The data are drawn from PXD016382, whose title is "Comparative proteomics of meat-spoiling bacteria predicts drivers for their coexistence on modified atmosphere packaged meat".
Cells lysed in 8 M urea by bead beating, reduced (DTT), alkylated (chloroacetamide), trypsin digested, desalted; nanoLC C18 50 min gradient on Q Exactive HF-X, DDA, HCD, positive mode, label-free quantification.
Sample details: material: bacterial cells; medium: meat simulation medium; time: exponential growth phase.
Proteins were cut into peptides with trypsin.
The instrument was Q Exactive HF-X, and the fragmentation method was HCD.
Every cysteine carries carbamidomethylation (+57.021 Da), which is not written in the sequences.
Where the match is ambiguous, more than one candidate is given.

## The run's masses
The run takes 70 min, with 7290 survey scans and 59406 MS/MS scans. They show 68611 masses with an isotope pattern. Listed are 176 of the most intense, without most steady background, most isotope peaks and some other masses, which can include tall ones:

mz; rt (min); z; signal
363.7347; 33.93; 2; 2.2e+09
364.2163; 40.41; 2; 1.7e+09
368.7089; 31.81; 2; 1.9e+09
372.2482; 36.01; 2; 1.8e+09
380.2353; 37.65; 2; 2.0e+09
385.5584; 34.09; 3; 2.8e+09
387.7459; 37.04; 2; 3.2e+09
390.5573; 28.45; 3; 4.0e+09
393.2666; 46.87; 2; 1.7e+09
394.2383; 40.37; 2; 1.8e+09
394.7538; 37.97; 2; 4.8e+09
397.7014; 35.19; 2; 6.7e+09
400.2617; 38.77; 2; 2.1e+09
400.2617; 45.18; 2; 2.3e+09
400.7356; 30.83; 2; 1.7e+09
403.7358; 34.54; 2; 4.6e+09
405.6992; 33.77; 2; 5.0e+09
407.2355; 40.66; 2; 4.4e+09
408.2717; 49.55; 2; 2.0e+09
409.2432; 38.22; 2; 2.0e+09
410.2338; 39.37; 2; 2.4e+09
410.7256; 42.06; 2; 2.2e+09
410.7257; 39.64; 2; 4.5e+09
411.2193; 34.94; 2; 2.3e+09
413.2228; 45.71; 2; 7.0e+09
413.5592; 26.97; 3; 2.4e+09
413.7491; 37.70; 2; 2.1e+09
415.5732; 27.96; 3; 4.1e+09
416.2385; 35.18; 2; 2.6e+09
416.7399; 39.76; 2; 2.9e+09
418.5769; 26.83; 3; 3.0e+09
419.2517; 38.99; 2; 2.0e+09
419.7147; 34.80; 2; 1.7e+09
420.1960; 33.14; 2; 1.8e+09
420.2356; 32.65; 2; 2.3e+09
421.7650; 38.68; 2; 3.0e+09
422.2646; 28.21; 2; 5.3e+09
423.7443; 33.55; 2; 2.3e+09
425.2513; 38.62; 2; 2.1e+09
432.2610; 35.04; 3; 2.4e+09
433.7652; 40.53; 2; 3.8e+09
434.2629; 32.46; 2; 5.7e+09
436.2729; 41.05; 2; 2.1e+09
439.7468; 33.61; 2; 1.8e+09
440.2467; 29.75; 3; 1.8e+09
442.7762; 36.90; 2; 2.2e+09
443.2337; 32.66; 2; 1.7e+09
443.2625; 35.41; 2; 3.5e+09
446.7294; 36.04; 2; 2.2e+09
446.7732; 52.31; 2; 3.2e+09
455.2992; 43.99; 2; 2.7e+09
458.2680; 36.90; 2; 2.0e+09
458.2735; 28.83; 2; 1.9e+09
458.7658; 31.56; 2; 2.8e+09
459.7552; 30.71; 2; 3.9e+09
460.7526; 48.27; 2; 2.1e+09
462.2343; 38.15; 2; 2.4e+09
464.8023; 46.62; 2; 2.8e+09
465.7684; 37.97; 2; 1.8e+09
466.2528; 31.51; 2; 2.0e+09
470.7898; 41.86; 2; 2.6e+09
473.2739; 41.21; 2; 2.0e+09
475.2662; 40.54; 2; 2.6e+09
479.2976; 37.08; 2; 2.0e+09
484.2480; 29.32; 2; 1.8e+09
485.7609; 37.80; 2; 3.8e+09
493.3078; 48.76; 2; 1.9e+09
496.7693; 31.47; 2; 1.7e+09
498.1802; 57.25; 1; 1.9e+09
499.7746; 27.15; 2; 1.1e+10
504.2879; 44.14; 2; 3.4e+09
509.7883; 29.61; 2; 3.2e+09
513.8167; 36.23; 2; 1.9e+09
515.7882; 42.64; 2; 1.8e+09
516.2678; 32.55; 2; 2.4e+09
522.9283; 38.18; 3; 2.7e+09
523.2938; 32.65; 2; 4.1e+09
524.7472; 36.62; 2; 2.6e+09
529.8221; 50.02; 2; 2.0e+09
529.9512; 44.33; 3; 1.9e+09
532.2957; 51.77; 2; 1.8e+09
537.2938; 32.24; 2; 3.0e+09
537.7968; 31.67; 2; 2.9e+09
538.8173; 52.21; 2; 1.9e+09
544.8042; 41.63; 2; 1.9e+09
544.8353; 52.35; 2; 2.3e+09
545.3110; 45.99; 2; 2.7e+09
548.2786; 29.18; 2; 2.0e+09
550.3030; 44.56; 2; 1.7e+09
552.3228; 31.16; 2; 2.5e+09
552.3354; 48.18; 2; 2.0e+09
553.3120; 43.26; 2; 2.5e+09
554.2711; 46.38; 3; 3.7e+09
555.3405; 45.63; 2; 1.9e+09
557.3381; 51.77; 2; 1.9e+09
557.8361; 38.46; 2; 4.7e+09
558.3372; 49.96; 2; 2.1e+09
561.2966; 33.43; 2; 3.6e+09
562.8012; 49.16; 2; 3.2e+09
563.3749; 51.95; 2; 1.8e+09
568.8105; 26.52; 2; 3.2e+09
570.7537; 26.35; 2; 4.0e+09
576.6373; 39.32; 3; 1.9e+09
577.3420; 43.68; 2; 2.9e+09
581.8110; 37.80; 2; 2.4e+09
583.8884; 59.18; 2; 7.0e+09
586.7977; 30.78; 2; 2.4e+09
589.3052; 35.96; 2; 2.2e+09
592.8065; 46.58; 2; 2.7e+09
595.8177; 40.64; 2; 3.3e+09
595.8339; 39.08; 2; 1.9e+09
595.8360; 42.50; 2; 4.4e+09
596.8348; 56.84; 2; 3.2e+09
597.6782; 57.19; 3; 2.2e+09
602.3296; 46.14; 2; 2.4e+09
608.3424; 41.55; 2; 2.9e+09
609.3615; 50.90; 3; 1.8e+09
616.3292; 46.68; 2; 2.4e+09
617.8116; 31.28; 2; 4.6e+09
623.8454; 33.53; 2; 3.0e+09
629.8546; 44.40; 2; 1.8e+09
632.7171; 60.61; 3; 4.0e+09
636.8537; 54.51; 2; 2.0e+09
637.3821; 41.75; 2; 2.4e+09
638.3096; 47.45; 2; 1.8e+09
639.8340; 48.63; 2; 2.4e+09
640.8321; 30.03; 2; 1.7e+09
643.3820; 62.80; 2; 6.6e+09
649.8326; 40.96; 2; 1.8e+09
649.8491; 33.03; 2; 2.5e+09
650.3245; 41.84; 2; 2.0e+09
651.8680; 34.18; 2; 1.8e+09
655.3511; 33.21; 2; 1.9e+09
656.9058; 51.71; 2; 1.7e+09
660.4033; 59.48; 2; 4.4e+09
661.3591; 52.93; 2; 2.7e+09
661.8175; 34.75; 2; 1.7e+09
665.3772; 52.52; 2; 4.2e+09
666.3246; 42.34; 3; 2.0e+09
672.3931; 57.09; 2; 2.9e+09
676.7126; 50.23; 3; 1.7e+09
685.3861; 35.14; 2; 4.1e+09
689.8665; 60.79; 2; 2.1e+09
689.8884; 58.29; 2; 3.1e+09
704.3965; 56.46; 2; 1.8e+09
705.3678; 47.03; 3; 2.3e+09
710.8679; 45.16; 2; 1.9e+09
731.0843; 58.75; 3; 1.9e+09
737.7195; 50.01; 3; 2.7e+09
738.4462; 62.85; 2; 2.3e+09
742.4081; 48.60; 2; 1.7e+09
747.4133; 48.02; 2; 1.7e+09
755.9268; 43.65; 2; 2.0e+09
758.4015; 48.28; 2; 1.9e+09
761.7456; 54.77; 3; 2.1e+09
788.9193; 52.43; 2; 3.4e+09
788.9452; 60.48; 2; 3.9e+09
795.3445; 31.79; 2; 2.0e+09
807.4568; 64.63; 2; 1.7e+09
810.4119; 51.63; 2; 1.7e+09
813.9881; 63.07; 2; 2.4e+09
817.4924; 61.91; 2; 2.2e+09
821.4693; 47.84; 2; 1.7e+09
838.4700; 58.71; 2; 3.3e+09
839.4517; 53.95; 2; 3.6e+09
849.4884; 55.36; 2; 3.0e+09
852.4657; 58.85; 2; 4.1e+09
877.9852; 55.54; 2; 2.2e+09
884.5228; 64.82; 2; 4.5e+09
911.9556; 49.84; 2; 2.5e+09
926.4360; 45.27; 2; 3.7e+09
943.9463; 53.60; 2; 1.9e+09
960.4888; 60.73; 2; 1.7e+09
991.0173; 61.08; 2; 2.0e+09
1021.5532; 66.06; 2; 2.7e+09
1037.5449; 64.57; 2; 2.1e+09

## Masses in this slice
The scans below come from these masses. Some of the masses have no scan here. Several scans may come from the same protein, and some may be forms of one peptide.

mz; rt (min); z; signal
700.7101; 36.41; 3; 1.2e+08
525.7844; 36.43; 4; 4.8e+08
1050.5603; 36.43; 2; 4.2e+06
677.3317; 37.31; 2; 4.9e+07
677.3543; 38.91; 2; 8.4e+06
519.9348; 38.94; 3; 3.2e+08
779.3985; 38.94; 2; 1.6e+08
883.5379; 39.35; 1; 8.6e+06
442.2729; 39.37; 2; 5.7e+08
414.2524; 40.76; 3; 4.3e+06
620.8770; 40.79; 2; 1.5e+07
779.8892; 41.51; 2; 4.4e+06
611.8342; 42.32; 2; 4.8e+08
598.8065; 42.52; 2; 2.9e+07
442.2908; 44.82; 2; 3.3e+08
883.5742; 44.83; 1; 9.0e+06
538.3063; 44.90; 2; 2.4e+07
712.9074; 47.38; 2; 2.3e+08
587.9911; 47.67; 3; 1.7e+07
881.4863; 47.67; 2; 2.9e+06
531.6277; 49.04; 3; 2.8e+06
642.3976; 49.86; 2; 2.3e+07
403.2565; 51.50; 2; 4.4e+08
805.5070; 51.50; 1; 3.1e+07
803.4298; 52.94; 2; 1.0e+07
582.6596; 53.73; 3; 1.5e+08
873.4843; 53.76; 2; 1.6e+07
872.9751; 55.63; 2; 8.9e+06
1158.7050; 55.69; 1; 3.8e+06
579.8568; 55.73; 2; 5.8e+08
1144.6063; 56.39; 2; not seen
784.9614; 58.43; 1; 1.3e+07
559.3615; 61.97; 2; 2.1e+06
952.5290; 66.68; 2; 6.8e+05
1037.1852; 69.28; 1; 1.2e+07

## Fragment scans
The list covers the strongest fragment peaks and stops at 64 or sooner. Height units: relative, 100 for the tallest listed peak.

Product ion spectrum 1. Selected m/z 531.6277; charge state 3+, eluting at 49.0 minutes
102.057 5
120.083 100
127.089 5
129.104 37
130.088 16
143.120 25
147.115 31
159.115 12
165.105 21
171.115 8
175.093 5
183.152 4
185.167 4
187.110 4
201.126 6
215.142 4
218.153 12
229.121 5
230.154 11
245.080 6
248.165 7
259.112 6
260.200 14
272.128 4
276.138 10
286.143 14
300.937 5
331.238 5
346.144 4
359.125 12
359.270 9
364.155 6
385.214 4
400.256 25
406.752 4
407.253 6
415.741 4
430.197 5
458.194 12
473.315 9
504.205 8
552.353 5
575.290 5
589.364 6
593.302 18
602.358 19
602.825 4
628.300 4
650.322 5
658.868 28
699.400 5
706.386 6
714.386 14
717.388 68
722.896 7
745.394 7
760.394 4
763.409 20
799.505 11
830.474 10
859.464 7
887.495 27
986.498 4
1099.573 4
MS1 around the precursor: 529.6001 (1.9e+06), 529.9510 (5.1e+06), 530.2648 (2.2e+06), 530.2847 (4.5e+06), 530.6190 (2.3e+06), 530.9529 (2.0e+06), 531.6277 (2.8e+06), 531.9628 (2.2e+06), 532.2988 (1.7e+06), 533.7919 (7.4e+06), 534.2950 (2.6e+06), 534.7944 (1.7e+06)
Labelled peaks:
147.115  y1 +K
260.200  y2 +L
359.270  y3 +V
473.315  y4 +N
602.358  y5 +E
717.388  y6 +D
830.474  y7 +L
415.741  y7++
887.495  y8 +G
230.154  b2 +TK
593.302  b5 +FSE
706.386  b6 +L
763.409  b7 +G
129.104  y1-H2O
130.088  y1-NH3
575.290  b5-H2O
745.394  b7-H2O
859.464  b8-NH3
143.120  int LG-CO
171.115  int LG
201.126  int LD-CO
229.121  int LD
245.080  int DE
286.143  int GLD
346.144  int FSE-H2O
359.125  int DEN
364.155  int FSE
458.194  int DENV
102.057  Imm-E
120.083  Imm-F
Proposed peptides:
#1 TKFSELGLDENVLK	highly likely, 90%

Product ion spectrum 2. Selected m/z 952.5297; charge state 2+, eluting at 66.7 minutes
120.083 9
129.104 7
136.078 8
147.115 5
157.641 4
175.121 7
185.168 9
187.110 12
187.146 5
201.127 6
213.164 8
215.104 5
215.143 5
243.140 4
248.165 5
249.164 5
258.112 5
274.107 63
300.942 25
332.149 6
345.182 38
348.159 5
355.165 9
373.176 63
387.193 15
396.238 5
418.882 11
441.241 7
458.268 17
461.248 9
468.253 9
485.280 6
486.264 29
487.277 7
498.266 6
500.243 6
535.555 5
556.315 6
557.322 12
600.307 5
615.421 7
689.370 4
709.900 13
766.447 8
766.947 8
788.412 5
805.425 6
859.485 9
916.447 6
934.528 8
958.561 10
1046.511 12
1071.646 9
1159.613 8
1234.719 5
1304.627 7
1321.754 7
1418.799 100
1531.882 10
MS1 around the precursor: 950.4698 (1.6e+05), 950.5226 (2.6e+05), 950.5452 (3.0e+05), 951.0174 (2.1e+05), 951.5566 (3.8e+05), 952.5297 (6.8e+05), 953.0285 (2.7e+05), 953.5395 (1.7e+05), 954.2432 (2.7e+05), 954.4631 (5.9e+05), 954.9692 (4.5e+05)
Labelled peaks:
147.115  y1 +K
615.421  y5
859.485  y7 +ED
958.561  y8 +V
1071.646  y9 +L
1234.719  y10 +Y
1321.754  y11 +S
1418.799  y12 +P
709.900  y12++
1531.882  y13 +L
766.447  y13++
274.107  b3 +SAD
373.176  b4 +V
486.264  b5 +L
129.104  y1-H2O
355.165  b4-H2O
468.253  b5-H2O
345.182  a4
458.268  a5
185.168  int VL-CO
187.110  int DV-CO
213.164  int VL
215.104  int DV
215.143  int LE-CO
243.140  int LE
348.159  int PSY
461.248  int LPSY
136.078  Imm-Y
766.947  y13++ isotope
Proposed peptides:
#1 SADVLPSYLVEDLEIIK	highly likely, 90%

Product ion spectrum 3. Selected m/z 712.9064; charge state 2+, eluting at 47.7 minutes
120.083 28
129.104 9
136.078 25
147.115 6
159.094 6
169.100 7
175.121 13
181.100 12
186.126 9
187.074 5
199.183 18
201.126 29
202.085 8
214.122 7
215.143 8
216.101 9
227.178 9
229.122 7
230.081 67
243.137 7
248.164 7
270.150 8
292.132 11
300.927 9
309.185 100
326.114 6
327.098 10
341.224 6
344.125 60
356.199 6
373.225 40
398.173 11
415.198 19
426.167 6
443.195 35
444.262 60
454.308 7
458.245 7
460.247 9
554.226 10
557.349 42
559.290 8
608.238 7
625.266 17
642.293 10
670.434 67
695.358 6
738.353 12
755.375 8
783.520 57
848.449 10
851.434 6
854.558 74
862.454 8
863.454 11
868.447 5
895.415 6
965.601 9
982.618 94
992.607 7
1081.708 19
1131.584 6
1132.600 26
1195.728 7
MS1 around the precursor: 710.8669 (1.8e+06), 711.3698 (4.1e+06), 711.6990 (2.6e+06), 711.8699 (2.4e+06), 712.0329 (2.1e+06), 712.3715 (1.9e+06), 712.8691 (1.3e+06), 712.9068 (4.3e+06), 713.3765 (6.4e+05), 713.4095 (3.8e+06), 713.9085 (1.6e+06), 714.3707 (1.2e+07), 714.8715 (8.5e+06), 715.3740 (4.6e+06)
Labelled peaks:
175.121  y1 +R
373.225  y3 +PT
444.262  y4 +A
557.349  y5 +I
670.434  y6 +I
783.520  y7 +I
854.558  y8 +A
982.618  y9 +Q
1195.728  y11 +NV
230.081  b2 +ND
344.125  b3 +N
443.195  b4 +V
642.293  b6 +QA
755.375  b7 +I
356.199  y3-NH3
326.114  b3-H2O
327.098  b3-NH3
426.167  b4-NH3
554.226  b5-NH3
625.266  b6-NH3
738.353  b7-NH3
851.434  b8-NH3
202.085  a2
415.198  a4
169.100  int AP
186.126  int NV-CO
199.183  int II-CO
214.122  int NV
227.178  int II
270.150  int APT
Proposed peptides:
#1 NDNVQAIIIAPTR	almost certain, 99%

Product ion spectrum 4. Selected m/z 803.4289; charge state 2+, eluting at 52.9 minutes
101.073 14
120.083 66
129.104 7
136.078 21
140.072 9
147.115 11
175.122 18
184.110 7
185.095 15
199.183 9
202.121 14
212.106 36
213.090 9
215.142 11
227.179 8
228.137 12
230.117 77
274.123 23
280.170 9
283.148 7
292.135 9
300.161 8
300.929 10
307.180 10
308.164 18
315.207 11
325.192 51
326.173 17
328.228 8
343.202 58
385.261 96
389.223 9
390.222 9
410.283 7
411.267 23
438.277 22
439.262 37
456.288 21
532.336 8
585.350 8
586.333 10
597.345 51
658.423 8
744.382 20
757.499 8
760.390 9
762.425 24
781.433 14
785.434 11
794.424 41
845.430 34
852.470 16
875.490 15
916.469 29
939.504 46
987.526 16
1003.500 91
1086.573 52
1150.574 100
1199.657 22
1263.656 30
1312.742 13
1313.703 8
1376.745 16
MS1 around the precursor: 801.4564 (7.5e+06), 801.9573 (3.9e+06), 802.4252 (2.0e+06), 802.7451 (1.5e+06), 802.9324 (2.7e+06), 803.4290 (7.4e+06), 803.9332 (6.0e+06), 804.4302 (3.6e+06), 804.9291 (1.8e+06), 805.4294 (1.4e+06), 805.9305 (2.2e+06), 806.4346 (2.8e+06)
Labelled peaks:
175.122  y1 +R
385.261  y3 +PI
597.345  y5 +PD
744.382  y6 +M[+15.9949]
845.430  y7 +T
916.469  y8 +A
1003.500  y9 +S
1150.574  y10 +F
1263.656  y11 +L
1376.745  y12 +L
230.117  b2 +QT
343.202  b3 +L
456.288  b4 +L
781.433  y7-CH4SO
852.470  y8-CH4SO
939.504  y9-CH4SO
1086.573  y10-CH4SO
1199.657  y11-CH4SO
1312.742  y12-CH4SO
212.106  b2-H2O
213.090  b2-NH3
325.192  b3-H2O
326.173  b3-NH3
438.277  b4-H2O
439.262  b4-NH3
585.350  b5-H2O
586.333  b5-NH3
101.073  a1
202.121  a2
315.207  a3
794.424  prec-H2O++
199.183  int LL-CO
215.142  int TL
227.179  int LL
328.228  int TLL
120.083  Imm-F
Proposed peptides:
#1 QTLLFSATM[+15.9949]PDPIR	almost certain, 99%

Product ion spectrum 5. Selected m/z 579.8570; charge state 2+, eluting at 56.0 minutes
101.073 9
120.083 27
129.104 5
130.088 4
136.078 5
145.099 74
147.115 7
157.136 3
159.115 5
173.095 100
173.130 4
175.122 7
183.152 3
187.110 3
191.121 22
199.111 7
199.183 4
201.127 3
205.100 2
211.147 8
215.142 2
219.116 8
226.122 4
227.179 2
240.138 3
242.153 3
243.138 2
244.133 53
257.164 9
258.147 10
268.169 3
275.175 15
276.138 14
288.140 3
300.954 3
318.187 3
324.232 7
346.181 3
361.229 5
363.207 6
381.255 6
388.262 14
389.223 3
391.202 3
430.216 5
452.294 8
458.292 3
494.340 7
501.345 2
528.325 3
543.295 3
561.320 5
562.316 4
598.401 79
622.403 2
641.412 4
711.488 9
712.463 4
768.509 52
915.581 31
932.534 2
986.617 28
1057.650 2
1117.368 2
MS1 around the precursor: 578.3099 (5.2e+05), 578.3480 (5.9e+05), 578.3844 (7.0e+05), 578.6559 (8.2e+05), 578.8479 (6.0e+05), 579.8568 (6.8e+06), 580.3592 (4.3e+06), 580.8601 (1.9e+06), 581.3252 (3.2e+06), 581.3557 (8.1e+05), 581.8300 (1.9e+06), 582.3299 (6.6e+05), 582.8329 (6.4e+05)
Labelled peaks:
147.115  y1 +K
275.175  y2 +Q
388.262  y3 +I
501.345  y4 +L
598.401  y5 +P
711.488  y6 +L
768.509  y7 +G
915.581  y8 +F
458.292  y8++
986.617  y9 +A
1057.650  y10 +A
173.095  b2 +TA
244.133  b3 +A
391.202  b4 +F
129.104  y1-H2O
130.088  y1-NH3
257.164  y2-H2O
258.147  y2-NH3
226.122  b3-H2O
430.216  b5-H2O
543.295  b6-H2O
145.099  a2
363.207  a4
183.152  int LP-CO
191.121  int AF-CO
199.183  int LI-CO
205.100  int FG
211.147  int LP
219.116  int AF
227.179  int LI
242.153  int IQ
268.169  int GLP
276.138  int AFG
318.187  int FGL
324.232  int LPL
381.255  int GLPL
389.223  int AFGL
452.294  int PLIQ
101.073  Imm-Q
120.083  Imm-F
Proposed peptides:
#1 TAAFGLPLIQK	almost certain, 99%

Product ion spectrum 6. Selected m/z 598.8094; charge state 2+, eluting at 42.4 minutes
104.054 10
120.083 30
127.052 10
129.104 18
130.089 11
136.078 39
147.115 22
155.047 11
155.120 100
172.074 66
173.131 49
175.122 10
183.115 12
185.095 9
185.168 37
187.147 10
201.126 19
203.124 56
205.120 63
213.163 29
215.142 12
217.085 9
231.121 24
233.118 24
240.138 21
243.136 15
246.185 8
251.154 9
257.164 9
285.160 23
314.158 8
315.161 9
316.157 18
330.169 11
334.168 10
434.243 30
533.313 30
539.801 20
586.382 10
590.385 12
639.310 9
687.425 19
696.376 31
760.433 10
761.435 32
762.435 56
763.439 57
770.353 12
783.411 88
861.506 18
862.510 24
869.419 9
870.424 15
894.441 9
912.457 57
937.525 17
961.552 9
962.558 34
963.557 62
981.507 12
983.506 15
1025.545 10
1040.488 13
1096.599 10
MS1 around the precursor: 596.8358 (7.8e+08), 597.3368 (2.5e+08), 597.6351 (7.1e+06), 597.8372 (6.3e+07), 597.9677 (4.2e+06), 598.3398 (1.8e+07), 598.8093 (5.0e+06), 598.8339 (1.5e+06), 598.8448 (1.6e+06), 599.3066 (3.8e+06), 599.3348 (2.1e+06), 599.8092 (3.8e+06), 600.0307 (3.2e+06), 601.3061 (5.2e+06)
Labelled peaks:
175.122  y1 +R
434.243  y4 +TSA
533.313  y5 +V
696.376  y6 +Y
783.411  y7 +S
912.457  y8 +E
1025.545  y9 +L
172.074  b2 +GN
285.160  b3 +L
894.441  y8-H2O
155.047  b2-NH3
257.164  a3
330.169  int LES
136.078  Imm-Y
Proposed peptides:
#1 GNLESYVTSAR	almost certain, 99%

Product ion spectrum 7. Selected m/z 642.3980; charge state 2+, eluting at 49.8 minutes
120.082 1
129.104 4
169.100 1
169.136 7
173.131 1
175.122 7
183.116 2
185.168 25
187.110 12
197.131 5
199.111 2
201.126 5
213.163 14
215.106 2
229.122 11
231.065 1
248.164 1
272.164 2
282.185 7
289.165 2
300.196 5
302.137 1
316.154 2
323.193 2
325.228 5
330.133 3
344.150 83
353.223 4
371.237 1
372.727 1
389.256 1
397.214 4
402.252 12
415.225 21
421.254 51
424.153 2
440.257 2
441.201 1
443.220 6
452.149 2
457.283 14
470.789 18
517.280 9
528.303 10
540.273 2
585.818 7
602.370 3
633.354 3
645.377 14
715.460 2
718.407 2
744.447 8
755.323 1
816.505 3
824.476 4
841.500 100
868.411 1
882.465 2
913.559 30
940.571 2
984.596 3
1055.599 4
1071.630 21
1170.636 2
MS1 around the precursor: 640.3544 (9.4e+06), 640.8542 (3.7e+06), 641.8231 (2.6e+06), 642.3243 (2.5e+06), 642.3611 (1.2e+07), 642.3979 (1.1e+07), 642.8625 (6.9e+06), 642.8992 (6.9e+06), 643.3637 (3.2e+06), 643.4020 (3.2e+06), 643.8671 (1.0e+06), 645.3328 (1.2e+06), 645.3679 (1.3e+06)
Labelled peaks:
175.122  y1 +R
389.256  y3 +TI
602.370  y5 +NV
715.460  y6 +I
816.505  y7 +T
913.559  y8 +P
457.283  y8++
984.596  y9 +A
1071.630  y10 +S
213.163  b2 +LV
300.196  b3 +S
371.237  b4 +A
282.185  b3-H2O
353.223  b4-H2O
185.168  a2
Proposed peptides:
#1 LVSAPTINVTIR	almost certain, 99%

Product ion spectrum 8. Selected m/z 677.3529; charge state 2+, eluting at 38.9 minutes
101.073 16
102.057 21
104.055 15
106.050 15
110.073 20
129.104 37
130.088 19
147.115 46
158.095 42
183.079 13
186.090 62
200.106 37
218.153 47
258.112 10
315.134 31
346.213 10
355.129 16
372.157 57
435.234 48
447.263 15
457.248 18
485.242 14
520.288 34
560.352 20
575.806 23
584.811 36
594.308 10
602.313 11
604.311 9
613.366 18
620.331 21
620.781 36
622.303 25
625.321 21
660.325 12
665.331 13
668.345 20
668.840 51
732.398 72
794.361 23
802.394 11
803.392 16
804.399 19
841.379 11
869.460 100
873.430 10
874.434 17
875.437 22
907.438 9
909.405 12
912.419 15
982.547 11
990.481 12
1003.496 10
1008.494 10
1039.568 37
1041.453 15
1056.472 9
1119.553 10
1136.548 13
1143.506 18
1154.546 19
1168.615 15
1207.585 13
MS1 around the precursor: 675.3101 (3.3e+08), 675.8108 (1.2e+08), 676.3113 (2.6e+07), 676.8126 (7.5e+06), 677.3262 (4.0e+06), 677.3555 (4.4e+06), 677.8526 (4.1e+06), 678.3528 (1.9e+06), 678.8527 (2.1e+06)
Labelled peaks:
147.115  y1 +K
218.153  y2 +A
346.213  y3 +Q
447.263  y4 +T
560.352  y5 +L
732.398  y7 +GD
869.460  y8 +H
435.234  y8++
982.547  y9 +I
1039.568  y10 +G
520.288  y10++
1168.615  y11 +E
584.811  y11++
620.331  y12++ +A
186.090  b2 +NA
315.134  b3 +E
372.157  b4 +G
485.242  b5 +I
622.303  b6 +H
794.361  b8 +GD
907.438  b9 +L
1008.494  b10 +T
1136.548  b11 +Q
1207.585  b12 +A
129.104  y1-H2O
130.088  y1-NH3
575.806  y11-H2O++
355.129  b4-NH3
990.481  b10-H2O
158.095  a2
457.248  a5
594.308  a6
668.345  prec-H2O++
668.840  prec-NH3++
200.106  int QA
258.112  int AEG
101.073  Imm-Q
102.057  Imm-E
110.073  Imm-H
Proposed peptides:
#1 NAEGIHGDLTQAK	almost certain, 99%

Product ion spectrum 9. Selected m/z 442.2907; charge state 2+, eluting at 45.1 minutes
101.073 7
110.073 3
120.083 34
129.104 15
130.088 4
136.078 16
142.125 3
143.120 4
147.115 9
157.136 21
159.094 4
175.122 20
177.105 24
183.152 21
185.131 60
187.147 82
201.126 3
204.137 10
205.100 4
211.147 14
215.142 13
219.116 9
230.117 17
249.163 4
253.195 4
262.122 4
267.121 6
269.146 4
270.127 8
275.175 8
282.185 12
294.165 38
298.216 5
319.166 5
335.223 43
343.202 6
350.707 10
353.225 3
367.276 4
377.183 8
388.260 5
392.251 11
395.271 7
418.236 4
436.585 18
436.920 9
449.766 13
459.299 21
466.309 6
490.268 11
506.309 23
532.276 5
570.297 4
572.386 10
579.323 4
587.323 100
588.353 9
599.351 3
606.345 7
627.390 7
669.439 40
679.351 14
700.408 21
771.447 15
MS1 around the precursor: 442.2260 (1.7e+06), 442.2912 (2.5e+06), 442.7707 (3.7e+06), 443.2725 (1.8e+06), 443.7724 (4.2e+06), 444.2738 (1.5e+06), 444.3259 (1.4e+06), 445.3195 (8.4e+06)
Labelled peaks:
147.115  y1 +K
204.137  y2 +G
275.175  y3 +A
388.260  y4 +I
459.299  y5 +A
572.386  y6 +L
669.439  y7 +P
335.223  y7++
215.142  b2 +TI
129.104  y1-H2O
130.088  y1-NH3
187.147  a2
282.185  int PLA
466.309  int PLAIA
Proposed peptides:
#1 TIPLAIAGK	almost certain, 99%
Probable co-eluting peptide: IALPLSDR (2+), giving y1 175.122, b2 185.131, b3 298.216, y3 377.183, b4 395.271, y4 490.268, y5 587.323, y6 700.408, y7 771.447

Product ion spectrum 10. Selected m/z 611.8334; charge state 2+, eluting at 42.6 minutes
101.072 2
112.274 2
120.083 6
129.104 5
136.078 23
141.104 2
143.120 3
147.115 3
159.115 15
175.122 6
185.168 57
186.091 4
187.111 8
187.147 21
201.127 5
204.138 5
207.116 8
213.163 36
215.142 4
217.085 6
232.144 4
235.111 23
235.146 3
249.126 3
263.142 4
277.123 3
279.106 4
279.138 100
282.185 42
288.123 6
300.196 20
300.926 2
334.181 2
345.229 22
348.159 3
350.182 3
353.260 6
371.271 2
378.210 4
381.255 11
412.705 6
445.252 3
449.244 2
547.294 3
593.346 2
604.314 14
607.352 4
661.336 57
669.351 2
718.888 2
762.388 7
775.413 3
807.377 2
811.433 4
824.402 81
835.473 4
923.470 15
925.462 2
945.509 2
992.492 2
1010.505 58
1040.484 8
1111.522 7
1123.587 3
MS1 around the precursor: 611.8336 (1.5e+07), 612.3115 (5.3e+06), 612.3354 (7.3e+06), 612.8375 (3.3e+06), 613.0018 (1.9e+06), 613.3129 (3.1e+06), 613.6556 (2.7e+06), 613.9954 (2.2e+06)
Labelled peaks:
175.122  y1 +R
232.144  y2 +G
345.229  y3 +I
547.294  y5 +SD
604.314  y6 +G
661.336  y7 +G
824.402  y8 +Y
412.705  y8++
923.470  y9 +V
1010.505  y10 +S
1123.587  y11 +L
213.163  b2 +VL
300.196  b3 +S
807.377  y8-NH3
992.492  y10-H2O
282.185  b3-H2O
381.255  b4-H2O
185.168  a2
159.115  int SV-CO
187.111  int SV
201.127  int LS
235.146  int VY-CO
263.142  int VY
136.078  Imm-Y
Proposed peptides:
#1 VLSVYGGSDIGR	almost certain, 99%

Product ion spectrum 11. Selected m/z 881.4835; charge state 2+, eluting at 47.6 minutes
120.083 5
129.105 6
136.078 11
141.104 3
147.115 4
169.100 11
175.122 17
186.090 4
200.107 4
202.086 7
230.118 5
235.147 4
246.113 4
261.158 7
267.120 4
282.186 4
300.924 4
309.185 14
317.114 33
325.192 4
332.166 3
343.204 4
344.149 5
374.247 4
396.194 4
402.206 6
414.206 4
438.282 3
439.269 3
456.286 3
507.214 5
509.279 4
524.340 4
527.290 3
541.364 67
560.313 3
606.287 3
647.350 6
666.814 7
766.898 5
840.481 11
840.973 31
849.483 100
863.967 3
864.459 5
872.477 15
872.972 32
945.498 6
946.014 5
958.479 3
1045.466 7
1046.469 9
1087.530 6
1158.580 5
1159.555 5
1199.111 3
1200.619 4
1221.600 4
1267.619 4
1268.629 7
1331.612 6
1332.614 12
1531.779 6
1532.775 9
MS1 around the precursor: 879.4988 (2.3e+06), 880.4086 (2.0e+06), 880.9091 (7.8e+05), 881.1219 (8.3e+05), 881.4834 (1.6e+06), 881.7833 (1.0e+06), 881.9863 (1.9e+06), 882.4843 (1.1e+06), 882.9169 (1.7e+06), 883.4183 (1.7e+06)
Relative to scan 4, this peptide measures about 156.11 Da heavier. Shared peaks include that scan's b2, b3, b4 and y1. Shifted by that mass: that scan's y3 to 541.364 (y4 here).
Labelled peaks:
175.122  y1 +R
541.364  y4 +PIR
230.118  b2 +QT
343.204  b3 +L
456.286  b4 +L
1221.600  b11
524.340  y4-NH3
325.192  b3-H2O
438.282  b4-H2O
849.483  prec-CH4SO++
872.477  prec-H2O++
872.972  prec-NH3++
374.247  int LLF
120.083  Imm-F
Proposed peptides:
#1 QTLLFSATM[+15.9949]PDPIRR	highly likely, 90%

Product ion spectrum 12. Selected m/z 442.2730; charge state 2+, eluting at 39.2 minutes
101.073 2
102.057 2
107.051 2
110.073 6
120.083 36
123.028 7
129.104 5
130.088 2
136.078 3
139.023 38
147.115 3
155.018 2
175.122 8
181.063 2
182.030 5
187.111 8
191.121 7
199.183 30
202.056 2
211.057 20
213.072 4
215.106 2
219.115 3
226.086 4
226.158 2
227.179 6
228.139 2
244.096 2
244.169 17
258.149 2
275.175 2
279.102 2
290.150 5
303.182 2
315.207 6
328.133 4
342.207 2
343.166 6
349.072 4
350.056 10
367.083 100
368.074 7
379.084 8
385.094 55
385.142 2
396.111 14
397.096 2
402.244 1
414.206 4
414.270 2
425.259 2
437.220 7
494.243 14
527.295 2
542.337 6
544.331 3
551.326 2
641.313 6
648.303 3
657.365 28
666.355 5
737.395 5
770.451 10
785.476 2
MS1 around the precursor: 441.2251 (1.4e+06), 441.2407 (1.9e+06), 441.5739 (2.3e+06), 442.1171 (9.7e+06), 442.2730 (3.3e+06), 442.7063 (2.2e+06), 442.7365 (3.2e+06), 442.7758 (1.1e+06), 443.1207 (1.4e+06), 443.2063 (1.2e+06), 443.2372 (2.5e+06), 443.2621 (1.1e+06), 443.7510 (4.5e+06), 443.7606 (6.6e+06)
Labelled peaks:
147.115  y1 +K
244.169  y2 +P
315.207  y3 +A
542.337  y5 +VQ
657.365  y6 +D
770.451  y7 +L
227.179  b2 +LL
342.207  b3 +D
129.104  y1-H2O
130.088  y1-NH3
226.158  y2-H2O
425.259  y4-H2O
551.326  b5-H2O
199.183  a2
101.073  Imm-Q
Proposed peptides:
#1 LLDVQAPK	almost certain, 99%

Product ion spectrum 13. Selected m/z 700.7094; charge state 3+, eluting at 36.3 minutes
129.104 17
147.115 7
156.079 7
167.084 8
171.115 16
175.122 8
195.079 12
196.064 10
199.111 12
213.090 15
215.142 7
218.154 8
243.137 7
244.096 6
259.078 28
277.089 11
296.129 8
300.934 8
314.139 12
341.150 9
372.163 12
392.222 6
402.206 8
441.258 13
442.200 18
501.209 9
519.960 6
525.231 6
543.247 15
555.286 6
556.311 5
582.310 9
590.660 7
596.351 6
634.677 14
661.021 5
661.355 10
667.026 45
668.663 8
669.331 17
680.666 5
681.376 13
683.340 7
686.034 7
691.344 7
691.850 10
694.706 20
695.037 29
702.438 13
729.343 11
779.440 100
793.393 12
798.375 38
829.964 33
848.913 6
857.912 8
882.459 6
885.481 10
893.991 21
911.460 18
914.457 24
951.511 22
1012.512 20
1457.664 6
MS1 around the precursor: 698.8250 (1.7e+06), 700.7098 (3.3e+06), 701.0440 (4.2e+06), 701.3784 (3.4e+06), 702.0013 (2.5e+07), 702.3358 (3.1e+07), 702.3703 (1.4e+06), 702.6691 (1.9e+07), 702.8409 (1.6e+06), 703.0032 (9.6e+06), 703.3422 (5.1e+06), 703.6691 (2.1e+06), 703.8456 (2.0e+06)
Labelled peaks:
175.122  y1 +R
441.258  y7++
681.376  y11++
779.440  y13++ +PV
829.964  y14++ +T
893.991  y15++ +Q
951.511  y16++ +D
634.677  y16+++
667.026  y17+++ +P
199.111  b2 +TP
314.139  b3 +D
442.200  b4 +Q
543.247  b5 +T
885.481  y15-NH3++
296.129  b3-H2O
171.115  a2
694.706  prec-H2O+++
695.037  prec-NH3+++
213.090  int PD
215.142  int IT
244.096  int DQ
341.150  int PDQ
Proposed peptides:
#1 TPDQTPVHITEERPLPNR	highly likely, 90%

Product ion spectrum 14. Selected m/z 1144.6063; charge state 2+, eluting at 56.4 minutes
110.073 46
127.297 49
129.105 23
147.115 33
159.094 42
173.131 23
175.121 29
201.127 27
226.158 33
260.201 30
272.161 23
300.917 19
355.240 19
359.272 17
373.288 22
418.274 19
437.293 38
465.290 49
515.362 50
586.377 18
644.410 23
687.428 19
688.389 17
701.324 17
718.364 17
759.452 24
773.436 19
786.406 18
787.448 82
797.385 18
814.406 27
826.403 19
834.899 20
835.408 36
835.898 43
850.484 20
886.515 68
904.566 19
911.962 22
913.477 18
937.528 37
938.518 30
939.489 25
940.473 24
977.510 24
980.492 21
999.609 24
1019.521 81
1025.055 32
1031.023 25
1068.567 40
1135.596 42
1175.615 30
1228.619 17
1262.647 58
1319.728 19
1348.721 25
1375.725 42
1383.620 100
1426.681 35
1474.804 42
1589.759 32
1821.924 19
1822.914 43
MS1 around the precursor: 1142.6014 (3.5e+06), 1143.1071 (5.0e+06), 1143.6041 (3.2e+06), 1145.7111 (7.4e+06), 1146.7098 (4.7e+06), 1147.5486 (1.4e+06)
Labelled peaks:
147.115  y1 +K
1019.521  y9
1175.615  y11 +GV
1262.647  y12 +S
1375.725  y13 +I
1474.804  y14 +V
701.324  b7
814.406  b8 +I
913.477  b9 +V
129.105  y1-H2O
797.385  b8-NH3
1348.721  b14-H2O
786.406  a8
1135.596  prec-H2O++
Proposed peptides:
#1 VLNDSDGIVISGVPSEVTMEVK	highly likely, 90%

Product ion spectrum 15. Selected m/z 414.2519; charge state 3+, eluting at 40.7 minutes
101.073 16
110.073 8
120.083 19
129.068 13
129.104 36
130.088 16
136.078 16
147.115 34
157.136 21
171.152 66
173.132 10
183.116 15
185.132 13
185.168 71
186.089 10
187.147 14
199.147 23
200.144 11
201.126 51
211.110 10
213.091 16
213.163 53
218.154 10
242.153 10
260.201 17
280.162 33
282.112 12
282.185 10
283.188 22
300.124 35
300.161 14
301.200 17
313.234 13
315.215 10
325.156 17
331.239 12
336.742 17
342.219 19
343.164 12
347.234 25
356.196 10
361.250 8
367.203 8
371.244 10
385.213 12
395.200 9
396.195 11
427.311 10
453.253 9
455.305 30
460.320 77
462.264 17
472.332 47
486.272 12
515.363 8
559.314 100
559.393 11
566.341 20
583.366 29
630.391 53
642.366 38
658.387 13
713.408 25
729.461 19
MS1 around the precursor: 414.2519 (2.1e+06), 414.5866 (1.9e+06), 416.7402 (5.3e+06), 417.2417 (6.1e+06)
Labelled peaks:
147.115  y1 +K
260.201  y2 +I
347.234  y3 +S
462.264  y4 +D
559.314  y5 +P
280.162  y5++
658.387  y6 +V
342.219  b3 +KVN
455.305  b4 +I
583.366  b5 +Q
129.104  y1-H2O
130.088  y1-NH3
385.213  y7-NH3++
566.341  b5-NH3
427.311  a4
282.112  int PDS-H2O
300.124  int PDS
356.196  int NIQ
101.073  Imm-Q
Proposed peptides:
#1 KVNIQVPDSIK	almost certain, 99%

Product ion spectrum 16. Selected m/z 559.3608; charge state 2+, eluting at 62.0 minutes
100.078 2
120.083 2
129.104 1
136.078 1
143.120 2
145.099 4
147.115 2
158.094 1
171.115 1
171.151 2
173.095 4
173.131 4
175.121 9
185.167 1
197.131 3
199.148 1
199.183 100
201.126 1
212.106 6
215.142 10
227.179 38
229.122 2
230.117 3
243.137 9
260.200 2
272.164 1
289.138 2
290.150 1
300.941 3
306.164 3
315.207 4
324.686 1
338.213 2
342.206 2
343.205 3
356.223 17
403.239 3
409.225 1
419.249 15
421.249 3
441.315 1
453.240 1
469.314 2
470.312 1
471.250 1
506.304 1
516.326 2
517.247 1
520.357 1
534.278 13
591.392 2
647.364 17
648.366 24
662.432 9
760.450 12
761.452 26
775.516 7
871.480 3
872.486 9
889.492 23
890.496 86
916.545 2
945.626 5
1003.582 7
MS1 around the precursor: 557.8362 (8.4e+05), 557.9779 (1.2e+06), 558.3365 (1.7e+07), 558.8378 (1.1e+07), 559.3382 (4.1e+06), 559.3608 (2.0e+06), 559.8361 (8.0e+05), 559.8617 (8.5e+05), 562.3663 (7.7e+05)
Labelled peaks:
147.115  y1 +K
260.200  y2 +I
520.357  y4 +FL
591.392  y5 +A
662.432  y6 +A
775.516  y7 +I
945.626  y9 +GL
173.095  b2 +AT
230.117  b3 +G
343.205  b4 +L
129.104  y1-H2O
212.106  b3-H2O
145.099  a2
315.207  a4
120.083  Imm-F
Proposed peptides:
#1 ATGLIAAFLIK	highly likely, 90%

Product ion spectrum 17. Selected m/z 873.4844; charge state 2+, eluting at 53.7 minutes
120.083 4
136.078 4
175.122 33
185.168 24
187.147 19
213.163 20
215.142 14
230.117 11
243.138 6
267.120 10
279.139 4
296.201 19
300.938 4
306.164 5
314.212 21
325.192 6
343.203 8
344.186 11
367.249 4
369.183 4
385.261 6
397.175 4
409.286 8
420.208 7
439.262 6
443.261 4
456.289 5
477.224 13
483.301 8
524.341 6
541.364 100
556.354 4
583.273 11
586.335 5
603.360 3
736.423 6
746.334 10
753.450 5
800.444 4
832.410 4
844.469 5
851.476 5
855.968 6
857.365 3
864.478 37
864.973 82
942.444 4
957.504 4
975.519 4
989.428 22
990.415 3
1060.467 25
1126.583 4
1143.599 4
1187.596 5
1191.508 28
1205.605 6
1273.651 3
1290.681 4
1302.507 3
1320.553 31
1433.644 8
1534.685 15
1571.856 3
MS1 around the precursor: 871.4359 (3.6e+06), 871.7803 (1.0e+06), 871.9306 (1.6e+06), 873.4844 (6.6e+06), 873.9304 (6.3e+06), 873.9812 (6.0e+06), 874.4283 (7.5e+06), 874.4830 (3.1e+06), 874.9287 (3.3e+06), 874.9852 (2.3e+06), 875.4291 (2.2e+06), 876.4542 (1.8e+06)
Against scan 11, this peptide measures about 16.00 Da lighter. Shared peaks include that scan's b2, b3, b4, y1 and y4. Shifted by that mass: that scan's b11 to 1205.605.
Labelled peaks:
175.122  y1 +R
541.364  y4 +PIR
753.450  y6 +PD
1290.681  y11
230.117  b2 +QT
343.203  b3 +L
456.289  b4 +L
603.360  b5 +F
1205.605  b11
1571.856  b14 +PIR
524.341  y4-NH3
736.423  y6-NH3
1126.583  y10-NH3
1273.651  y11-NH3
800.444  y14-H2O++
325.192  b3-H2O
439.262  b4-NH3
586.335  b5-NH3
844.469  b8-H2O
975.519  b9-H2O
1187.596  b11-H2O
864.478  prec-H2O++
864.973  prec-NH3++
187.147  int TL-CO
215.142  int TL
367.249  int PIR
120.083  Imm-F
Proposed peptides:
#1 QTLLFSATMPDPIRR	almost certain, 99%
Probable co-eluting peptide: VITIEMADQYYNMR (2+), giving b2 213.163, y2 306.164, b3 314.212, y3 420.208, y4 583.273, y7 989.428, y8 1060.467, y9 1191.508, y10 1320.553, y11 1433.644, y12 1534.685

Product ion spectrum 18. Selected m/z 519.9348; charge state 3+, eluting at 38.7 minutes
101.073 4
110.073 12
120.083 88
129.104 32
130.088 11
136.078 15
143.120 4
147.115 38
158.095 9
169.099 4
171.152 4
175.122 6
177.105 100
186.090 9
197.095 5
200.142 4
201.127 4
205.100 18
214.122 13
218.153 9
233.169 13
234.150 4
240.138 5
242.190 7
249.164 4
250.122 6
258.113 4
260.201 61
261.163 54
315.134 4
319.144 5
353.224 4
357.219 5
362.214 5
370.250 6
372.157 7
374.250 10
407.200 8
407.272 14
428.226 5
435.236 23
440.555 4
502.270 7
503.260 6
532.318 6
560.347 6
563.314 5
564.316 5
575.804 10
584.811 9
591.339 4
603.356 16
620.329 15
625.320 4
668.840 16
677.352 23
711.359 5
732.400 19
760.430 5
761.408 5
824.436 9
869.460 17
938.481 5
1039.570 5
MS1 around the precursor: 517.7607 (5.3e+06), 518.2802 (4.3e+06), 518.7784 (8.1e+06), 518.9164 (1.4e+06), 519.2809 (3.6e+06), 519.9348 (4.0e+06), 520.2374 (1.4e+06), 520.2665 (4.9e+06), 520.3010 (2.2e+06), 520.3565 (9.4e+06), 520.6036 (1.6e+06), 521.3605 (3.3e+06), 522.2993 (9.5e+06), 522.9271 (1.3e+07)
Against scan 8, the neutral mass is about 204.09 Da heavier. The two peak together, so the shorter may have broken off the longer in the ion source. The peaks in common include scan 8's y2, y5, y7, y8, y8++, y10, y11++ and y12++.
Labelled peaks:
147.115  y1 +K
218.153  y2 +A
560.347  y5 +LTQ
732.400  y7 +GD
869.460  y8 +H
435.236  y8++
1039.570  y10 +GI
584.811  y11++ +E
620.329  y12++ +A
677.352  y13++ +N
205.100  b2 +GF
319.144  b3 +N
129.104  y1-H2O
130.088  y1-NH3
200.142  y2-H2O
201.127  y2-NH3
575.804  y11-H2O++
668.840  y13-NH3++
177.105  a2
158.095  int NA-CO
186.090  int NA
258.113  int AEG
315.134  int NAE
372.157  int NAEG
101.073  Imm-Q
110.073  Imm-H
120.083  Imm-F
Proposed peptides:
#1 GFNAEGIHGDLTQAK	almost certain, 99%

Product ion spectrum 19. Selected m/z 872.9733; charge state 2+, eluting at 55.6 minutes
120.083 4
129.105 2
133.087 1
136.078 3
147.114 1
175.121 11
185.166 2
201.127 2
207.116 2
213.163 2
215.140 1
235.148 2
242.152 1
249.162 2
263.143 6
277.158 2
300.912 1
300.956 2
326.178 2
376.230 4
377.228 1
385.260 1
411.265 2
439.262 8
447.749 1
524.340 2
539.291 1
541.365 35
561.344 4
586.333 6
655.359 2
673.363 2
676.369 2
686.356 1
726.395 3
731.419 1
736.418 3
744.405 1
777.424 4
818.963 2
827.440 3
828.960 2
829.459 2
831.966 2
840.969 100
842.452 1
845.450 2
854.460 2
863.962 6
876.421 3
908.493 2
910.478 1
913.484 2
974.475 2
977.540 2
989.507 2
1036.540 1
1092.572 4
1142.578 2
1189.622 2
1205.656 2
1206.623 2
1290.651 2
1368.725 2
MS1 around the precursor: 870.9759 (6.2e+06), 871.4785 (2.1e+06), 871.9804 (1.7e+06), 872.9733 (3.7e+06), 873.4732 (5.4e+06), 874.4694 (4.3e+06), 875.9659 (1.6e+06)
Compared with scan 11, this peptide measures about 17.02 Da lighter. Recurring here: scan 11's y1 and y4. Moved by the same mass: that scan's b3 to 326.178, b4 to 439.262.
Labelled peaks:
175.121  y1 +R
541.365  y4 +PIR
326.178  b3 +[-17.0265]-QTL
439.262  b4 +L
586.333  b5 +F
673.363  b6 +S
744.405  b7 +A
845.450  b8 +T
524.340  y4-NH3
736.418  y6-NH3
1142.578  y10-NH3
655.359  b6-H2O
726.395  b7-H2O
827.440  b8-H2O
974.475  b9-H2O
411.265  a4
840.969  prec-CH4SO++
863.962  prec-H2O++
120.083  Imm-F
Proposed peptides:
#1 [-17.0265]-QTLLFSATM[+15.9949]PDPIRR	almost certain, 99%

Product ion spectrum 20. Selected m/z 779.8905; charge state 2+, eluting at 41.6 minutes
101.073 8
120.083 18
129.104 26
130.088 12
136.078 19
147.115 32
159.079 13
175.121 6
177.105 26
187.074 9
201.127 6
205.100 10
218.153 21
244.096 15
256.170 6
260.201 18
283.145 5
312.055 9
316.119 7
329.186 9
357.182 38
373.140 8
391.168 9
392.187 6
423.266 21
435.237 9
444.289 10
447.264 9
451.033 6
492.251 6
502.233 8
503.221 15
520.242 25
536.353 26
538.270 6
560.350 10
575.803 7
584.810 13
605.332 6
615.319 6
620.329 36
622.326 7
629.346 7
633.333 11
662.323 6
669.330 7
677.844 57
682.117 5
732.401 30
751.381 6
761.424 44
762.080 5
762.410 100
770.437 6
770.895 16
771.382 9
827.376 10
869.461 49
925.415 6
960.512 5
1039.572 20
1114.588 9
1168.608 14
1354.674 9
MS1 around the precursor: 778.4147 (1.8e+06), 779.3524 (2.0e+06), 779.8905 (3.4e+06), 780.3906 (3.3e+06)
Relative to scan 18, the neutral mass is about 0.98 Da heavier. Recurring here: that scan's y2, y5, y7, y8, y8++, y10, y11++ and y12++. Moved by the same mass, divided by the ion's charge: that scan's y13++ to 677.844.
Labelled peaks:
147.115  y1 +K
218.153  y2 +A
447.264  y4 +TQ
560.350  y5 +L
732.401  y7 +GD
869.461  y8 +H
435.237  y8++
1039.572  y10 +GI
1168.608  y11 +E
584.810  y11++
620.329  y12++ +A
1354.674  y13 +N[+0.9840]
677.844  y13++
751.381  y14++ +F
205.100  b2 +GF
391.168  b4 +N[+0.9840]A
827.376  b8
129.104  y1-H2O
130.088  y1-NH3
201.127  y2-NH3
329.186  y3-NH3
575.803  y11-H2O++
669.330  y13-NH3++
177.105  a2
771.382  prec-NH3++
159.079  int N[+0.9840]A-CO
187.074  int N[+0.9840]A
316.119  int N[+0.9840]AE
373.140  int N[+0.9840]AEG
101.073  Imm-Q
120.083  Imm-F
Proposed peptides:
#1 GFN[+0.9840]AEGIHGDLTQAK	almost certain, 99%

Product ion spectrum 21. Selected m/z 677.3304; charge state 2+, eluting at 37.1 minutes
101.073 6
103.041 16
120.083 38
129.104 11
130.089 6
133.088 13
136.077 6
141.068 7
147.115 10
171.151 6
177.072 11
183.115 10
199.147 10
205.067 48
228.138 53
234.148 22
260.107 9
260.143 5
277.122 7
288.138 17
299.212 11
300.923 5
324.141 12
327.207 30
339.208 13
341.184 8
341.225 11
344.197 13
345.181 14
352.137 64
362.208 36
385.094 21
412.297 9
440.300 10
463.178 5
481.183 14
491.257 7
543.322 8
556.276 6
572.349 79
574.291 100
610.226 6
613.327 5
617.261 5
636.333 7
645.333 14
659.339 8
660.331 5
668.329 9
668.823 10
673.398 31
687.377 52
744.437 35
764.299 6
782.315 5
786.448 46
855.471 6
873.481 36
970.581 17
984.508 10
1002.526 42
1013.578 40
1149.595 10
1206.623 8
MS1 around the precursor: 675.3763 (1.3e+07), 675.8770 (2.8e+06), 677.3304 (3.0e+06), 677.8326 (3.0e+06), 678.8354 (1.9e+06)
Labelled peaks:
147.115  y1 +K
234.148  y2 +S
362.208  y3 +Q
572.349  y5 +PI
673.398  y6 +T
744.437  y7 +A
873.481  y8 +E
1002.526  y9 +E
1149.595  y10 +F
1206.623  y11 +G
205.067  b2 +M[+15.9949]G
352.137  b3 +F
481.183  b4 +E
610.226  b5 +E
782.315  b7 +AT
129.104  y1-H2O
130.089  y1-NH3
344.197  y3-H2O
345.181  y3-NH3
855.471  y8-H2O
984.508  y9-H2O
141.068  b2-CH4SO
288.138  b3-CH4SO
764.299  b7-H2O
177.072  a2
324.141  a3
645.333  prec-CH4SO++
668.329  prec-H2O++
668.823  prec-NH3++
277.122  int FE
339.208  int PIQ
101.073  Imm-Q
120.083  Imm-F
Proposed peptides:
#1 M[+15.9949]GFEEATPIQSK	almost certain, 99%

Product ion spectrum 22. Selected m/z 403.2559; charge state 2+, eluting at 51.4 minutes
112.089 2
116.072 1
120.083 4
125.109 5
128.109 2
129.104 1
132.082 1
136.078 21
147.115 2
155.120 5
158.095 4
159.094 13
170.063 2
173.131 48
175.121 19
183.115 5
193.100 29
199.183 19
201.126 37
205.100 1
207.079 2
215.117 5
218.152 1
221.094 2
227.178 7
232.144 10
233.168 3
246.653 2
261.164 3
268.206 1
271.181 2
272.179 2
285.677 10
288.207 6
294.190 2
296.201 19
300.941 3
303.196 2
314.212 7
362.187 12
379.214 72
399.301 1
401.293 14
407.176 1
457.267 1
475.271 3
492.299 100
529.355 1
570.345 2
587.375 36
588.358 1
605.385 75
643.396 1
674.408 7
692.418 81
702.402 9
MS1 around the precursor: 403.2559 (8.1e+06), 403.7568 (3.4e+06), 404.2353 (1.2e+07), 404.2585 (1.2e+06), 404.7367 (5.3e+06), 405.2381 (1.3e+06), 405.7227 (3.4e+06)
Labelled peaks:
175.121  y1 +R
232.144  y2 +G
379.214  y3 +F
492.299  y4 +I
246.653  y4++
605.385  y5 +I
303.196  y5++
692.418  y6 +S
201.126  b2 +LS
314.212  b3 +I
158.095  y1-NH3
215.117  y2-NH3
362.187  y3-NH3
475.271  y4-NH3
588.358  y5-NH3
674.408  y6-H2O
183.115  b2-H2O
296.201  b3-H2O
173.131  a2
199.183  int II-CO
205.100  int FG
227.178  int II
233.168  int IF-CO
261.164  int IF
112.089  Imm-R-NH3
120.083  Imm-F
Proposed peptides:
#1 LSIIFGR	almost certain, 99%

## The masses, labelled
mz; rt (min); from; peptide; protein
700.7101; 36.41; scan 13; TPDQTPVHITEERPLPNR; cshA
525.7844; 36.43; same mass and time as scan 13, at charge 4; TPDQTPVHITEERPLPNR; cshA
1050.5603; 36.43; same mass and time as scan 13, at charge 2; TPDQTPVHITEERPLPNR; cshA
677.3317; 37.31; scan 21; M[+15.9949]GFEEATPIQSK; cshA
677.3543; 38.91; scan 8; NAEGIHGDLTQAK; cshA
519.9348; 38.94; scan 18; GFNAEGIHGDLTQAK; cshA
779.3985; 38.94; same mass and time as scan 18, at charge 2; GFNAEGIHGDLTQAK; cshA
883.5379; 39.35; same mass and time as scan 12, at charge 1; LLDVQAPK; cshA
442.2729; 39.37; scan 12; LLDVQAPK; cshA
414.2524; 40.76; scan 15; KVNIQVPDSIK; CdaA regulatory protein CdaR (A0A1D2L2N7)
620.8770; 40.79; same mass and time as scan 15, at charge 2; KVNIQVPDSIK; CdaA regulatory protein CdaR (A0A1D2L2N7)
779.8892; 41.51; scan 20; GFN[+0.9840]AEGIHGDLTQAK; cshA
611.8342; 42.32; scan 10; VLSVYGGSDIGR; cshA
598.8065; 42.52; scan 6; GNLESYVTSAR; cshA
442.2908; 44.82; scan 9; TIPLAIAGK; cshA
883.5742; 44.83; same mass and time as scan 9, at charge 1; TIPLAIAGK; cshA
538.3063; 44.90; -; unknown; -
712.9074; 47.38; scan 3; NDNVQAIIIAPTR; cshA
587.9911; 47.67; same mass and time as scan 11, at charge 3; QTLLFSATM[+15.9949]PDPIRR; cshA
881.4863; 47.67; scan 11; QTLLFSATM[+15.9949]PDPIRR; cshA
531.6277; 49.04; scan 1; TKFSELGLDENVLK; cshA
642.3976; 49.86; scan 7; LVSAPTINVTIR; CdaA regulatory protein CdaR (A0A1D2L2N7)
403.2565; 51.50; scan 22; LSIIFGR; cshA
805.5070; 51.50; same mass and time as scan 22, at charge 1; LSIIFGR; cshA
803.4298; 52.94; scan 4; QTLLFSATM[+15.9949]PDPIR; cshA
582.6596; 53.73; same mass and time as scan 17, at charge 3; QTLLFSATMPDPIRR; cshA
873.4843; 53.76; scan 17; QTLLFSATMPDPIRR; cshA
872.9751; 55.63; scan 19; [-17.0265]-QTLLFSATM[+15.9949]PDPIRR; cshA
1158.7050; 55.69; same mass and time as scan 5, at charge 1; TAAFGLPLIQK; cshA
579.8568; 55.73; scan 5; TAAFGLPLIQK; cshA
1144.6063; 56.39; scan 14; VLNDSDGIVISGVPSEVTMEVK; CdaA regulatory protein CdaR (A0A1D2L2N7)
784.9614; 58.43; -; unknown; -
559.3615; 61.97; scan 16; ATGLIAAFLIK; Saccharopine dehydrogenase NADP binding domain-containing protein (A0A1D2L6B2)
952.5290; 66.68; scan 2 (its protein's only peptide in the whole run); SADVLPSYLVEDLEIIK; Glycoside hydrolase family 1 protein (A0A1D2KTT8) (rests on one peptide)
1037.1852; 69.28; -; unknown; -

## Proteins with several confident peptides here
- Scans 1, 3, 4, 5, 6, 8, 9, 10, 11, 12, 13, 17, 18, 19, 20, 21 and 22: 14 peptides of DEAD-box ATP-dependent RNA helicase CshA (cshA, A0A2X0QDV6). These scans cover residues 2-15, 20-40, 53-63, 68-80, 101-112, 177-191, 234-248, 264-278, 393-403 and 425-442 of its 516 residues.
- Scans 7, 14 and 15: 3 peptides of CdaA regulatory protein CdaR (CNY62_03630, A0A1D2L2N7). These scans cover residues 57-78 and 293-315 of its 377 residues.